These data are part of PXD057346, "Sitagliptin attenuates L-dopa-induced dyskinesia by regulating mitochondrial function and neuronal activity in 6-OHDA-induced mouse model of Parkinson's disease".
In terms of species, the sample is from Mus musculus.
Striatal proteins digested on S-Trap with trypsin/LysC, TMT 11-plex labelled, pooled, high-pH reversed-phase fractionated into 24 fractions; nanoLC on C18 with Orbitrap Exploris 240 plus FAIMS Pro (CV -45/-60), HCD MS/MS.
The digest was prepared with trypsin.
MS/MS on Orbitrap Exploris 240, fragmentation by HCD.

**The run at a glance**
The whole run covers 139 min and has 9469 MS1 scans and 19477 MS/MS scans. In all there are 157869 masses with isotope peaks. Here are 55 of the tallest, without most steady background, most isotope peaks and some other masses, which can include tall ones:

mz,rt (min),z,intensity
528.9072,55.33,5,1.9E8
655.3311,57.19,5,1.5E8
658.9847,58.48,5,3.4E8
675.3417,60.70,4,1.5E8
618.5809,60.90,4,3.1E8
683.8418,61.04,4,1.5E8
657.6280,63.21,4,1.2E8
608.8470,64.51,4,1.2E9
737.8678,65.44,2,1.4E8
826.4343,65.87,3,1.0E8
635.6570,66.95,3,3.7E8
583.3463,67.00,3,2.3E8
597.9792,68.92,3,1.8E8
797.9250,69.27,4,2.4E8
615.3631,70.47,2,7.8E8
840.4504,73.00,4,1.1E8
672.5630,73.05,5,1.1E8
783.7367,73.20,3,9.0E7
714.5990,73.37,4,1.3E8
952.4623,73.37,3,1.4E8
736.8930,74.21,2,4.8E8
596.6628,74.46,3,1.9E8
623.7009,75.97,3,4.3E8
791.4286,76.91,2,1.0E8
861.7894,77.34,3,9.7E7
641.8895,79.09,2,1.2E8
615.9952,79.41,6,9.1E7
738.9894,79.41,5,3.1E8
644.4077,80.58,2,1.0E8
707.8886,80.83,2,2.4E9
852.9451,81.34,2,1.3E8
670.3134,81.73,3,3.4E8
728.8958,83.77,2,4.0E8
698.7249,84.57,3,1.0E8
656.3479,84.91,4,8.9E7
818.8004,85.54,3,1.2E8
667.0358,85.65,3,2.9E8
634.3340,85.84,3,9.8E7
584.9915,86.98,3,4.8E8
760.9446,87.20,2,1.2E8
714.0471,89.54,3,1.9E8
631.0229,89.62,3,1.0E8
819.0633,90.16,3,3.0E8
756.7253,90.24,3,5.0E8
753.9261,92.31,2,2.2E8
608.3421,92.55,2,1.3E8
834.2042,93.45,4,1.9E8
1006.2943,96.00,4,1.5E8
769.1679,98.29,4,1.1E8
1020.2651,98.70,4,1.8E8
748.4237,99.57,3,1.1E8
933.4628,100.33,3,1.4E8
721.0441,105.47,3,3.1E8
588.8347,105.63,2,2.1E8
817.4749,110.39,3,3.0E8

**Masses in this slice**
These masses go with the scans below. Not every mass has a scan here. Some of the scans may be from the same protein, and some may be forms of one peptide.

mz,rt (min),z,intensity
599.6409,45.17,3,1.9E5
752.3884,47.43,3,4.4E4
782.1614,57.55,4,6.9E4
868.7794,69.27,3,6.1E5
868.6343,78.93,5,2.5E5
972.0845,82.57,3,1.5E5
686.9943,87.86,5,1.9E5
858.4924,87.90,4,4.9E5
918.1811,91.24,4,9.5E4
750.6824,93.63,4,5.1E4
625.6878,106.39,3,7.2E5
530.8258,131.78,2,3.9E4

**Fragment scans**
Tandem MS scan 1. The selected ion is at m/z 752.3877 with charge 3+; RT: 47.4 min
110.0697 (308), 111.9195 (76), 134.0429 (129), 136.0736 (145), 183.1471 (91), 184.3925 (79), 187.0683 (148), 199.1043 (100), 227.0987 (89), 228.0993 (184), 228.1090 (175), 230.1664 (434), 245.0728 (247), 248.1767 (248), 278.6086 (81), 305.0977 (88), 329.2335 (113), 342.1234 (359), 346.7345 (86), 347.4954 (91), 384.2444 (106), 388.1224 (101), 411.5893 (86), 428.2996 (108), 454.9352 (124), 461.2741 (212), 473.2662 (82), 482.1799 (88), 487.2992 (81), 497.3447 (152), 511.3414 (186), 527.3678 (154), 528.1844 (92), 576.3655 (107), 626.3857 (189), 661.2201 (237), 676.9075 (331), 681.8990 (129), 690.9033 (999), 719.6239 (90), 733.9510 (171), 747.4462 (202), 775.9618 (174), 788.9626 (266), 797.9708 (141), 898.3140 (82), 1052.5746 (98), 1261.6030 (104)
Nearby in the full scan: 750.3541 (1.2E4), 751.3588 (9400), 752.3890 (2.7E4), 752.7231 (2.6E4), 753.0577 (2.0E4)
Ranking:
* [TMT6plex]-VVVHK[TMT6plex]ETEITPEDGED - confident
Assignments: 110.0697 is imm. H | 134.0429 is y_1 | 187.0683 is int GE | 199.1043 is int TP | 227.0987 is int PE | 230.1664 is intact tag | 245.0728 is y_2-H2O | 329.2335 is b_1 | 342.1234 is int PED | 428.2996 is b_2 | 487.2992 is int K[TMT6plex]E | 511.3414 is b_5^2 | 527.3678 is b_3 | 528.1844 is int PEDGE | 626.3857 is b_7^2 | 661.2201 is y_6 | 681.8990 is b_8-H2O^2 | 690.9033 is b_8^2 | 747.4462 is b_9^2 | 788.9626 is b_10-H2O^2 | 797.9708 is b_10^2

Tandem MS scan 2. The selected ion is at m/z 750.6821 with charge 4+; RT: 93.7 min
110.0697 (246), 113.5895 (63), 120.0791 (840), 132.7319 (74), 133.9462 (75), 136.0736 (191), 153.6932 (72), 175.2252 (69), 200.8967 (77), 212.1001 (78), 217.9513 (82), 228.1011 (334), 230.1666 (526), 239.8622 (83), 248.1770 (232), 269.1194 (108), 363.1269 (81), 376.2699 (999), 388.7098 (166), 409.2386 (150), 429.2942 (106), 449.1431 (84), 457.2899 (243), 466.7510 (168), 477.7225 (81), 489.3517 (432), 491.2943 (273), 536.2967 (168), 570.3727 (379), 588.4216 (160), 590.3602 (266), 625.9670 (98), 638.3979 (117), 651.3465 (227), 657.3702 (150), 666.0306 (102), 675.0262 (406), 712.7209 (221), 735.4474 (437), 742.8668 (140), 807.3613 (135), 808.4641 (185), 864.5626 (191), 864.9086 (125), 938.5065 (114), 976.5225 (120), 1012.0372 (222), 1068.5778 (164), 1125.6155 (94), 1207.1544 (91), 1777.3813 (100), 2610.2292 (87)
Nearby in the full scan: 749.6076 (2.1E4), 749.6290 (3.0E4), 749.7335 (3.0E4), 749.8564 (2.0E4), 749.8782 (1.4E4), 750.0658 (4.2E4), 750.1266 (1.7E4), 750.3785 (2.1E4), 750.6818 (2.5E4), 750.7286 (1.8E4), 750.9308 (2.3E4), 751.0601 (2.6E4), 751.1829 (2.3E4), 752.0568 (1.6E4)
Ranking:
* [TMT6plex]-DK[TMT6plex]DDELSFK[TMT6plex]EGAIIYVIK[TMT6plex] - fairly confident
Assignments: 120.0791 is imm. F | 136.0736 is imm. Y | 230.1666 is intact tag | 376.2699 is y_1 | 409.2386 is b_3^2 | 466.7510 is b_4^2 | 489.3517 is y_2 | 588.4216 is y_3 | 651.3465 is b_11^3 | 675.0262 is b_12^3 | 712.7209 is b_13^3 | 864.5626 is y_5 | 976.5225 is b_11^2 | 1012.0372 is b_12^2 | 1068.5778 is b_13^2

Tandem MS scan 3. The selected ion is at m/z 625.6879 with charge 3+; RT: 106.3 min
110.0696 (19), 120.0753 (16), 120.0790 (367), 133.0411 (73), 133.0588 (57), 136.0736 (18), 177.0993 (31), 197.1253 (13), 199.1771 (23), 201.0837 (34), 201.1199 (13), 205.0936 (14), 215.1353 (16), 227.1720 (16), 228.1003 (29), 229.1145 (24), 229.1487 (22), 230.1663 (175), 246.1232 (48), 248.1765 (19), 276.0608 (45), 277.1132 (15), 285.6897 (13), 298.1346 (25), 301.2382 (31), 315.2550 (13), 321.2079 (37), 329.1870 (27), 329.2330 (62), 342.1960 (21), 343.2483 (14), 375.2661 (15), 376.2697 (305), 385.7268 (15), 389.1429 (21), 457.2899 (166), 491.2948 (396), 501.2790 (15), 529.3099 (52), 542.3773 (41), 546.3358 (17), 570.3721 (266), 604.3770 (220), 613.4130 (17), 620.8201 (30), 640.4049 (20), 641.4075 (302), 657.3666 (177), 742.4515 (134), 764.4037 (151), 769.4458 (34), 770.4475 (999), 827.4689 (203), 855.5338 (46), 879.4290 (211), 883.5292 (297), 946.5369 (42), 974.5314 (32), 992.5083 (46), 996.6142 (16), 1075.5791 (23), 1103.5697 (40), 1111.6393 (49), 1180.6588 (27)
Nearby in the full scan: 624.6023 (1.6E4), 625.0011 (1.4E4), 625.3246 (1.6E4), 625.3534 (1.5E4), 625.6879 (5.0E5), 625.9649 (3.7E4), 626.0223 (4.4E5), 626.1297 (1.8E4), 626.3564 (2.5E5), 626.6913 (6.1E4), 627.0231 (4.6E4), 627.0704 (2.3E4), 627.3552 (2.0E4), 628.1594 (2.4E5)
Ranking:
* [TMT6plex]-VQLAELIDC[Carbamidomethyl]LDK[TMT6plex] - confident
Assignments: 133.0411 is imm. C(cam) | 199.1771 is int LI-CO | 201.0837 is int AE | 201.1199 is int ID-CO | 227.1720 is int LI | 229.1145 is int ID | 230.1663 is intact tag | 276.0608 is int DC[Carbamidomethyl] | 301.2382 is a_1 | 329.2330 is b_1 | 342.1960 is int LID | 376.2697 is y_1 | 389.1429 is int IDC[Carbamidomethyl] | 457.2899 is b_2 | 491.2948 is y_2 | 542.3773 is a_3 | 570.3721 is b_3 | 604.3770 is y_3 | 613.4130 is a_4 | 641.4075 is b_4 | 742.4515 is a_5 | 764.4037 is y_4 | 770.4475 is b_5 | 855.5338 is a_6 | 879.4290 is y_5 | 883.5292 is b_6 | 992.5083 is y_6 | 996.6142 is b_7 | 1111.6393 is b_8

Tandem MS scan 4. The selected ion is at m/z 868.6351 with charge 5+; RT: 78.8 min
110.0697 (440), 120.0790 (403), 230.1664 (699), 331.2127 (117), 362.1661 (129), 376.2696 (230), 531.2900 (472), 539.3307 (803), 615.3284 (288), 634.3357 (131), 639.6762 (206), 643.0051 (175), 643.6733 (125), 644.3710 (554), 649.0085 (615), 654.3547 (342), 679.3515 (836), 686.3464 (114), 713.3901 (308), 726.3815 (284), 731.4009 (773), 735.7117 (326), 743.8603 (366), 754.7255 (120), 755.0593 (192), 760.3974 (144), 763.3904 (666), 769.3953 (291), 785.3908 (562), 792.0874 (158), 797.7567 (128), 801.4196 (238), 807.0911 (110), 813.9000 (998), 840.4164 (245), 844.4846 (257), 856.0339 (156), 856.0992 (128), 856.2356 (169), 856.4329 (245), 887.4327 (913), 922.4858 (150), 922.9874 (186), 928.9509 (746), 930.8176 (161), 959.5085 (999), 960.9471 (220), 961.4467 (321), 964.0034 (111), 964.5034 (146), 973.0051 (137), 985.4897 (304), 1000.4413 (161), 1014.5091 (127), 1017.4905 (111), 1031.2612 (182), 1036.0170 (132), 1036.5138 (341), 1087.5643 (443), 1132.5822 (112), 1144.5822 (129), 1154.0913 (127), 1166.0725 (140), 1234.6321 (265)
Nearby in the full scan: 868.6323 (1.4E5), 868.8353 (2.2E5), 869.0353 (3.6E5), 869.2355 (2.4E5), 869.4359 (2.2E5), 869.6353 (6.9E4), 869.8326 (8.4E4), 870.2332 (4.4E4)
Ranking:
* [TMT6plex]-TAELSLDQFHDK[TMT6plex]TPYTIM[Oxidation]FGPDK[TMT6plex]C[Carbamidomethyl]GEDYK[TMT6plex] - confident
Assignments: 110.0697 is imm. H | 120.0790 is imm. F | 230.1664 is intact tag | 331.2127 is b_1 | 362.1661 is int TPY | 376.2696 is y_1 | 531.2900 is b_3 | 539.3307 is y_2 | 615.3284 is b_12^3 | 644.3710 is b_4 | 649.0085 is b_13^3 | 654.3547 is y_3 | 679.3515 is y_7^2 | 686.3464 is b_10^2 | 713.3901 is b_5-H2O | 731.4009 is b_5 | 735.7117 is b_15^3 | 743.8603 is b_11^2 | 769.3953 is b_16^3 | 785.3908 is y_9^2 | 807.0911 is b_17^3 | 813.9000 is y_10^2 | 840.4164 is y_5 | 844.4846 is b_6 | 856.0992 is b_18^3 | 856.4329 is b_18^3 13C | 887.4327 is y_11^2 | 922.4858 is b_12^2 | 922.9874 is b_12^2 13C | 928.9509 is y_12-CH4SO^2 | 959.5085 is b_7 | 960.9471 is y_12^2 | 961.4467 is y_12^2 13C | 964.0034 is b_13-H2O^2 | 964.5034 is b_13-NH3^2 | 973.0051 is b_13^2 | 985.4897 is y_13-CH4SO^2 | 1000.4413 is y_6 | 1017.4905 is y_13^2 | 1087.5643 is b_8 | 1144.5822 is b_16-H2O^2 | 1234.6321 is b_9

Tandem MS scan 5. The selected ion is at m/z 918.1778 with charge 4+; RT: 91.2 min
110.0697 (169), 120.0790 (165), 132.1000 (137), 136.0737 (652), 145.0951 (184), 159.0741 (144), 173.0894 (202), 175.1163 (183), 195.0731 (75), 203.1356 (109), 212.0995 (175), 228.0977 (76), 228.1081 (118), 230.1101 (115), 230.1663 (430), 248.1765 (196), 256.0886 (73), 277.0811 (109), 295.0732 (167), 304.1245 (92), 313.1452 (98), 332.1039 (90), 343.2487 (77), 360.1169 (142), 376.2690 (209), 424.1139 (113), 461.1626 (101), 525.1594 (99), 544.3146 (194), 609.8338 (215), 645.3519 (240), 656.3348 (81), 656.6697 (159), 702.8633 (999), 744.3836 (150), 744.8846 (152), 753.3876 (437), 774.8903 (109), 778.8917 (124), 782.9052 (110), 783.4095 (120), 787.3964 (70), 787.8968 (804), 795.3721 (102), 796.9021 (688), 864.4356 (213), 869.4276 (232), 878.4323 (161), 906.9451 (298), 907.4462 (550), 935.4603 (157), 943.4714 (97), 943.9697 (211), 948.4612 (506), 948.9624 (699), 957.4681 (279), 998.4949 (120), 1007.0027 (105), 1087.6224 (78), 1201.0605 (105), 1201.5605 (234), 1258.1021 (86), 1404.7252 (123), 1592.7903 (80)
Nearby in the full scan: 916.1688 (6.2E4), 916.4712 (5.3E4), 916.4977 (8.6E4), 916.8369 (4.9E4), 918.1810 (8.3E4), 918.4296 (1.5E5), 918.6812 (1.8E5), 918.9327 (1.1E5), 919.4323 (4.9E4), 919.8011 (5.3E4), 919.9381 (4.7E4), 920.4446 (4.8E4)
Ranking:
* [TMT6plex]-LK[TMT6plex]EEEMADTSYGTVGTDDLVM[Oxidation]M[Oxidation]ETTQTAL - confident
Assignments: 132.1000 is y_1 | 136.0737 is imm. Y | 145.0951 is int TA-CO | 159.0741 is int GT | 173.0894 is int TA | 203.1356 is y_2 | 212.0995 is int TQ-H2O | 230.1101 is int TQ | 230.1663 is intact tag | 277.0811 is int M[Oxidation]E | 295.0732 is int M[Oxidation]M[Oxidation] | 332.1039 is int TDD | 343.2487 is b_1 | 424.1139 is int M[Oxidation]M[Oxidation]E | 461.1626 is int EEMA | 525.1594 is int M[Oxidation]M[Oxidation]ET | 544.3146 is b_5^2 | 609.8338 is b_6^2 | 645.3519 is b_7^2 | 702.8633 is b_8^2 | 744.3836 is b_9-H2O^2 | 744.8846 is b_9-H2O^2 13C | 753.3876 is b_9^2 | 787.8968 is b_10-H2O^2 | 796.9021 is b_10^2 | 869.4276 is b_11-H2O^2 | 878.4323 is b_11^2 | 906.9451 is b_12^2 | 907.4462 is b_12^2 13C | 948.4612 is b_13-H2O^2 | 948.9624 is b_13-NH3^2 | 957.4681 is b_13^2 | 998.4949 is b_14-NH3^2 | 1007.0027 is b_14^2 | 1087.6224 is b_5 | 1201.0605 is b_18^2 | 1201.5605 is b_18^2 13C | 1404.7252 is b_8 | 1592.7903 is b_10

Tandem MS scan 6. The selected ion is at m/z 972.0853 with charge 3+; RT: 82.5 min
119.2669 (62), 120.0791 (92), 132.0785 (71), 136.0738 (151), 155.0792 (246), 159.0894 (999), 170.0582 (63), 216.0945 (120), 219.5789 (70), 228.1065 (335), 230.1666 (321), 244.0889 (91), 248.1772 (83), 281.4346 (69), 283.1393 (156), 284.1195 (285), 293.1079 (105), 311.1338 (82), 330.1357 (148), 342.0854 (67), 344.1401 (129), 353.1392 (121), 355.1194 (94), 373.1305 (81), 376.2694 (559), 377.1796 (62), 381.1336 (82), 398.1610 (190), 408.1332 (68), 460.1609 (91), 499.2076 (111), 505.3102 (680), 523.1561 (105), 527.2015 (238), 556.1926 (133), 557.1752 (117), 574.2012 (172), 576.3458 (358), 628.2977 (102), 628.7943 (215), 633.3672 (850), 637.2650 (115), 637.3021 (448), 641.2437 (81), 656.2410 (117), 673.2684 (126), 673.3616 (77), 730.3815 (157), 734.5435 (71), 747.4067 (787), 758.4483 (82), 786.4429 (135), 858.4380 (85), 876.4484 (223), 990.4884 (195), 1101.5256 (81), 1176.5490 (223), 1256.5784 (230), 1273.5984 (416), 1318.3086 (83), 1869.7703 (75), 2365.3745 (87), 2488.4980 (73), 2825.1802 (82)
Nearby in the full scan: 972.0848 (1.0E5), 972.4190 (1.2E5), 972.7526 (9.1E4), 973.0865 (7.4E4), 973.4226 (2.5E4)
Ranking:
* NSQEDVFYEDDIWPGENENGAEK[TMT6plex] - confident
Assignments: 120.0791 is imm. F | 136.0738 is imm. Y | 155.0792 is int PG | 159.0894 is imm. W | 216.0945 is int SQ | 230.1666 is intact tag | 244.0889 is int EN | 283.1393 is int FY-CO | 284.1195 is int PGE | 293.1079 is int YE | 311.1338 is int FY | 330.1357 is b_3 | 344.1401 is int EDV | 355.1194 is int QED-H2O | 373.1305 is int QED | 376.2694 is y_1 | 398.1610 is int PGEN | 408.1332 is int YED | 460.1609 is int SQED | 505.3102 is y_2 | 523.1561 is int YEDD | 527.2015 is int PGENE | 556.1926 is b_5-H2O | 557.1752 is b_5-NH3 | 574.2012 is b_5 | 576.3458 is y_3 | 628.2977 is y_10-H2O^2 | 628.7943 is y_10-NH3^2 | 633.3672 is y_4 | 637.3021 is y_10^2 | 641.2437 is int PGENEN | 656.2410 is b_6-NH3 | 673.2684 is b_6 | 730.3815 is y_5-NH3 | 747.4067 is y_5 | 858.4380 is y_6-H2O | 876.4484 is y_6 | 990.4884 is y_7 | 1101.5256 is y_8-H2O | 1176.5490 is y_9 | 1256.5784 is y_10-NH3 | 1273.5984 is y_10

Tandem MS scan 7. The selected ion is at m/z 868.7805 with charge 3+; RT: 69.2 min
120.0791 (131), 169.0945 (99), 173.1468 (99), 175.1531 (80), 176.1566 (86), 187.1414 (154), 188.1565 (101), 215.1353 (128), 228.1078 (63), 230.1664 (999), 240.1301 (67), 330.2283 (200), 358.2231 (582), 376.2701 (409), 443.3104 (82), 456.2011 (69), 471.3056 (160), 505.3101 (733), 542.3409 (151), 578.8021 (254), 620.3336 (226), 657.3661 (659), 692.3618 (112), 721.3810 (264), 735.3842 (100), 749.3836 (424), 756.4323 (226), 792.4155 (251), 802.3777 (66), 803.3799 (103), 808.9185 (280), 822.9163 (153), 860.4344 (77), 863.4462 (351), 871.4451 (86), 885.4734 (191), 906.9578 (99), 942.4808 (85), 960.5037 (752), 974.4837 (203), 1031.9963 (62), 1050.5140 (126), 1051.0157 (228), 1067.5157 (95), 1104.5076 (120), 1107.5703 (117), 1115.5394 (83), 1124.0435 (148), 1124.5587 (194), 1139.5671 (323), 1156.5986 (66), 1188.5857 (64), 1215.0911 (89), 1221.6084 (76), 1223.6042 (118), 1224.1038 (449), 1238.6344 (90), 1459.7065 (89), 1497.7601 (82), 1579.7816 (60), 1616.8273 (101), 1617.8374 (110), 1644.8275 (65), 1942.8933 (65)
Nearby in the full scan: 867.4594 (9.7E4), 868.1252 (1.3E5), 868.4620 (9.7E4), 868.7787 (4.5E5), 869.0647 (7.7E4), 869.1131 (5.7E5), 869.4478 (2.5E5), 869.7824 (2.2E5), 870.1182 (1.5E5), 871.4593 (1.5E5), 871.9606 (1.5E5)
Ranking:
* [TMT6plex]-QIADVERDVQNFPAATDEK[TMT6plex] - confident
Assignments: 120.0791 is imm. F | 169.0945 is int PA | 230.1664 is intact tag | 240.1301 is int PAA | 330.2283 is a_1 | 358.2231 is b_1 | 376.2701 is y_1 | 443.3104 is a_2 | 456.2011 is int PAATD | 471.3056 is b_2 | 505.3101 is y_2 | 542.3409 is b_3 | 578.8021 is b_8^2 | 620.3336 is y_3 | 657.3661 is b_4 | 692.3618 is b_10^2 | 721.3810 is y_4 | 749.3836 is b_11^2 | 756.4323 is b_5 | 792.4155 is y_5 | 822.9163 is b_12^2 | 860.4344 is y_13^2 | 863.4462 is y_6 | 871.4451 is b_13^2 | 885.4734 is b_6 | 906.9578 is b_14^2 | 942.4808 is b_15^2 | 960.5037 is y_7 | 974.4837 is y_15^2 | 1031.9963 is y_16^2 | 1050.5140 is b_17^2 | 1051.0157 is b_17^2 13C | 1067.5157 is y_17^2 | 1107.5703 is y_8 | 1115.5394 is y_18-NH3^2 | 1139.5671 is b_8-NH3 | 1156.5986 is b_8 | 1221.6084 is y_9 | 1238.6344 is b_9-NH3 | 1497.7601 is b_11 | 1616.8273 is a_12 | 1617.8374 is a_12 13C | 1644.8275 is b_12

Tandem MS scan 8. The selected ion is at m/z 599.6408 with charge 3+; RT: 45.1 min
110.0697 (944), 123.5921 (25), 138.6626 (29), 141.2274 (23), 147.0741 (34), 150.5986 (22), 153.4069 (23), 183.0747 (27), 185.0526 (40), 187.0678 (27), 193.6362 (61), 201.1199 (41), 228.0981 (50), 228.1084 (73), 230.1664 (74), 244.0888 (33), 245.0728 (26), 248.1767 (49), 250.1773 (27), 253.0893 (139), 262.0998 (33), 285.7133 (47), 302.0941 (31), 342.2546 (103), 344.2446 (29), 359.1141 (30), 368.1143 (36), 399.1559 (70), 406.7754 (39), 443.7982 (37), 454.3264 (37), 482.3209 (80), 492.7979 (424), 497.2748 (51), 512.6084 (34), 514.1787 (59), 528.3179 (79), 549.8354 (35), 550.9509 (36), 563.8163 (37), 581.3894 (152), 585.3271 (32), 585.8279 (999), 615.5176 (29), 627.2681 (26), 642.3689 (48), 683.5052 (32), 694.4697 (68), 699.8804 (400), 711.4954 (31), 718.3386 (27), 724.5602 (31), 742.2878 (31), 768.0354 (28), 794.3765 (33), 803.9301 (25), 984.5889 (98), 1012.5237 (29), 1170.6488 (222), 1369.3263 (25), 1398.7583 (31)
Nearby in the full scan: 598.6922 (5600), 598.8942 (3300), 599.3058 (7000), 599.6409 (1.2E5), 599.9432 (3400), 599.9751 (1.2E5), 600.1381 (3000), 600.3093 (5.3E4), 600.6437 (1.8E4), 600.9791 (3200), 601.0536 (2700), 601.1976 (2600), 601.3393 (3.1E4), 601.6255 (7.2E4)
Ranking:
* [TMT6plex]-RIVITGDADIDHDQ - confident
Assignments: 110.0697 is imm. H | 147.0741 is y_1 | 187.0678 is int DA | 193.6362 is b_1^2 | 230.1664 is intact tag | 244.0888 is y_2-H2O | 245.0728 is y_2-NH3 | 250.1773 is b_2^2 | 253.0893 is int DH | 262.0998 is y_2 | 302.0941 is int DAD | 359.1141 is int GDAD | 368.1143 is int DHD | 399.1559 is y_3 | 406.7754 is b_5^2 | 482.3209 is b_2-NH3 | 492.7979 is b_7^2 | 514.1787 is y_4 | 528.3179 is b_8^2 | 581.3894 is b_3-NH3 | 585.8279 is b_9^2 | 627.2681 is y_5 | 642.3689 is b_10^2 | 683.5052 is a_4 | 694.4697 is b_4-NH3 | 699.8804 is b_11^2 | 711.4954 is b_4 | 742.2878 is y_6 | 984.5889 is b_7 | 1170.6488 is b_9 | 1398.7583 is b_11

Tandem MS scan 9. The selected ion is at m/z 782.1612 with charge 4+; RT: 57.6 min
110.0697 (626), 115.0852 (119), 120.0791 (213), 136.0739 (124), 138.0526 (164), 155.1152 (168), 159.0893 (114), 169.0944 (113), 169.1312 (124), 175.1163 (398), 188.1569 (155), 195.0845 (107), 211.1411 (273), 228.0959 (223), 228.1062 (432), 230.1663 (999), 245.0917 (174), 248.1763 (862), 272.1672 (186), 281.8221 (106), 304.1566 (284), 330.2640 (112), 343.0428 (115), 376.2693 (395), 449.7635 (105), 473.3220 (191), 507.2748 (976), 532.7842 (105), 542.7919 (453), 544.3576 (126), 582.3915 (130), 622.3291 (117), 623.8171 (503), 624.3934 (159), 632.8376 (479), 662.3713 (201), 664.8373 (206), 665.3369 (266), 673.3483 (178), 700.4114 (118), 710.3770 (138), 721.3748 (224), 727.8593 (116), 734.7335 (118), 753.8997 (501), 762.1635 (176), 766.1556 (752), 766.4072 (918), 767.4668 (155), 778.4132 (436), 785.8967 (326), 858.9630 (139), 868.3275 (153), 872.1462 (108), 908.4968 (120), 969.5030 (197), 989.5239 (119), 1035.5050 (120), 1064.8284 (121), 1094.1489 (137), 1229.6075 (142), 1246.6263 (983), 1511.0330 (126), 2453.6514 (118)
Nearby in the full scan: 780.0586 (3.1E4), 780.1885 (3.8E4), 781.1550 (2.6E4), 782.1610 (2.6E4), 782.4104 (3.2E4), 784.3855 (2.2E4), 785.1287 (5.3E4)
Ranking:
* [TMT6plex]-LAARQEDAPM[Oxidation]IEPLVPEETK[TMT6plex]EER - fairly confident
Assignments: 175.1163 is y_1 | 230.1663 is intact tag | 304.1566 is y_2 | 449.7635 is b_6^2 | 507.2748 is b_7^2 | 542.7919 is b_8^2 | 623.8171 is y_8^2 | 624.3934 is b_4-NH3 | 664.8373 is b_10^2 | 665.3369 is int PLVPEE | 673.3483 is y_9^2 | 721.3748 is b_11^2 | 766.1556 is p-CH4SO^4 | 766.4072 is p-CH4SO^4 13C | 778.4132 is y_11^2 | 785.8967 is b_12^2 | 1229.6075 is y_8-NH3 | 1246.6263 is y_8

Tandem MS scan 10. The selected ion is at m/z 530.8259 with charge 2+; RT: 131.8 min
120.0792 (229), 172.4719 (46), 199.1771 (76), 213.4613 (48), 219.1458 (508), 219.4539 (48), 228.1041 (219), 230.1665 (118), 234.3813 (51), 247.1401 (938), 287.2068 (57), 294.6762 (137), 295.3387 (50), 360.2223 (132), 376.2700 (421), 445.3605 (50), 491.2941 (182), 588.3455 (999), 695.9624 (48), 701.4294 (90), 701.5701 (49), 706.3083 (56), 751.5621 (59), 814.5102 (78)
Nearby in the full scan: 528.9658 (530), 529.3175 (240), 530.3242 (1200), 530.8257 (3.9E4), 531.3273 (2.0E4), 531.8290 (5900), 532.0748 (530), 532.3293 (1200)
Ranking: unidentified

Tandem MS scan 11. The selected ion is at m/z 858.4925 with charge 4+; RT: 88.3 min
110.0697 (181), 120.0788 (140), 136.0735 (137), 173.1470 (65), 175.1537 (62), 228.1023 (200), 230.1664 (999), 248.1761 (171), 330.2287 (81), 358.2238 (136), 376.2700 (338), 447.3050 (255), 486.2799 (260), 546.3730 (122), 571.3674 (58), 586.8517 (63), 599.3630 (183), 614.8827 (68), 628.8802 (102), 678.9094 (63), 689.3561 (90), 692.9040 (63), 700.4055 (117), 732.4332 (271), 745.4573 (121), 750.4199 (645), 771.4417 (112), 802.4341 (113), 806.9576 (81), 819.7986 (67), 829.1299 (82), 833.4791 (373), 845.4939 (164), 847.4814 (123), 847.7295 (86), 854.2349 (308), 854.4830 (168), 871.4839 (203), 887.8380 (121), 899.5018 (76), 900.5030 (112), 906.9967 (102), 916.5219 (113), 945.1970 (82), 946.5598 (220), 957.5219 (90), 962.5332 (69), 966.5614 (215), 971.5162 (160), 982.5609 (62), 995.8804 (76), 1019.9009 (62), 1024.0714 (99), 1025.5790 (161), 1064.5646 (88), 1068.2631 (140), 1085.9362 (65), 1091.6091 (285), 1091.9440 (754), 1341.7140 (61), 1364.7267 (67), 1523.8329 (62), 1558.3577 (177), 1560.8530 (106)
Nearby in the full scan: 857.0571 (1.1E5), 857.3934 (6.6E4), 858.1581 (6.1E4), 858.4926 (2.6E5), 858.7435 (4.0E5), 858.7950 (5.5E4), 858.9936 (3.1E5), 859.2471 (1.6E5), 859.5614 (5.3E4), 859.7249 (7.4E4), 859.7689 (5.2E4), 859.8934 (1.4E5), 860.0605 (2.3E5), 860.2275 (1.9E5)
Ranking:
* [TMT6plex]-QQITAQK[TMT6plex]QDLEAEVSK[TMT6plex]LTGEVAK[TMT6plex] - confident
Assignments: 230.1664 is intact tag | 330.2287 is a_1 | 358.2238 is b_1 | 376.2700 is y_1 | 447.3050 is y_2 | 486.2799 is b_2 | 546.3730 is y_3 | 571.3674 is a_3 | 599.3630 is b_3 | 628.8802 is b_7^2 | 692.9040 is b_8^2 | 700.4055 is b_4 | 732.4332 is y_5 | 745.4573 is y_10^2 | 750.4199 is b_9^2 | 771.4417 is b_5 | 806.9576 is b_10^2 | 829.1299 is b_16^3 | 833.4791 is y_6 | 845.4939 is y_12^2 | 854.2349 is p-NH3^4 | 854.4830 is p-NH3^4 13C | 871.4839 is b_11^2 | 899.5018 is b_6 | 900.5030 is b_18^3 | 906.9967 is b_12^2 | 946.5598 is y_7 | 962.5332 is b_20^3 | 966.5614 is y_14^2 | 971.5162 is b_13^2 | 982.5609 is y_21^3 | 1024.0714 is y_15^2 | 1064.5646 is b_15^2

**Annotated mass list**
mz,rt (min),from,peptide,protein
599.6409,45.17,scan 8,[TMT6plex]-RIVITGDADIDHDQ,Epb41l3 (or a close relative)
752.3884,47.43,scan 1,[TMT6plex]-VVVHK[TMT6plex]ETEITPEDGED,Epb41l3
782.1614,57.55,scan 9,[TMT6plex]-LAARQEDAPM[Oxidation]IEPLVPEETK[TMT6plex]EER,a variant or close relative of Epb41l3
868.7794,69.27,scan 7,[TMT6plex]-QIADVERDVQNFPAATDEK[TMT6plex],Diaph1
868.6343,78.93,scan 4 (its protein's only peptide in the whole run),[TMT6plex]-TAELSLDQFHDK[TMT6plex]TPYTIM[Oxidation]FGPDK[TMT6plex]C[Carbamidomethyl]GEDYK[TMT6plex],Canx (rests on one peptide)
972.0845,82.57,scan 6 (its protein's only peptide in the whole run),NSQEDVFYEDDIWPGENENGAEK[TMT6plex],Xrn1 (rests on one peptide)
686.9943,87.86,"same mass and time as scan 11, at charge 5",[TMT6plex]-QQITAQK[TMT6plex]QDLEAEVSK[TMT6plex]LTGEVAK[TMT6plex],Diaph1
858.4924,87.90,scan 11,[TMT6plex]-QQITAQK[TMT6plex]QDLEAEVSK[TMT6plex]LTGEVAK[TMT6plex],Diaph1
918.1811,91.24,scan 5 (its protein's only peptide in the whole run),[TMT6plex]-LK[TMT6plex]EEEMADTSYGTVGTDDLVM[Oxidation]M[Oxidation]ETTQTAL,Slc10a4 (rests on one peptide)
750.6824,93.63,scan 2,[TMT6plex]-DK[TMT6plex]DDELSFK[TMT6plex]EGAIIYVIK[TMT6plex],Abi1
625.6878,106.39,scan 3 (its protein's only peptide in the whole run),[TMT6plex]-VQLAELIDC[Carbamidomethyl]LDK[TMT6plex],Bptf (rests on one peptide)
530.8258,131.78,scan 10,unassigned,-

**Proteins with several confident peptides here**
- Scans 1, 8 and 9: 3 peptides of Band 4.1-like protein 3 (Epb41l3, Q9WV92) or of its close relatives.
- Scans 7 and 11: 2 peptides of Protein diaphanous homolog 1 (Diaph1, Q5DTQ4). These scans cover residues 549-571 and 1078-1096 of its 1285 residues.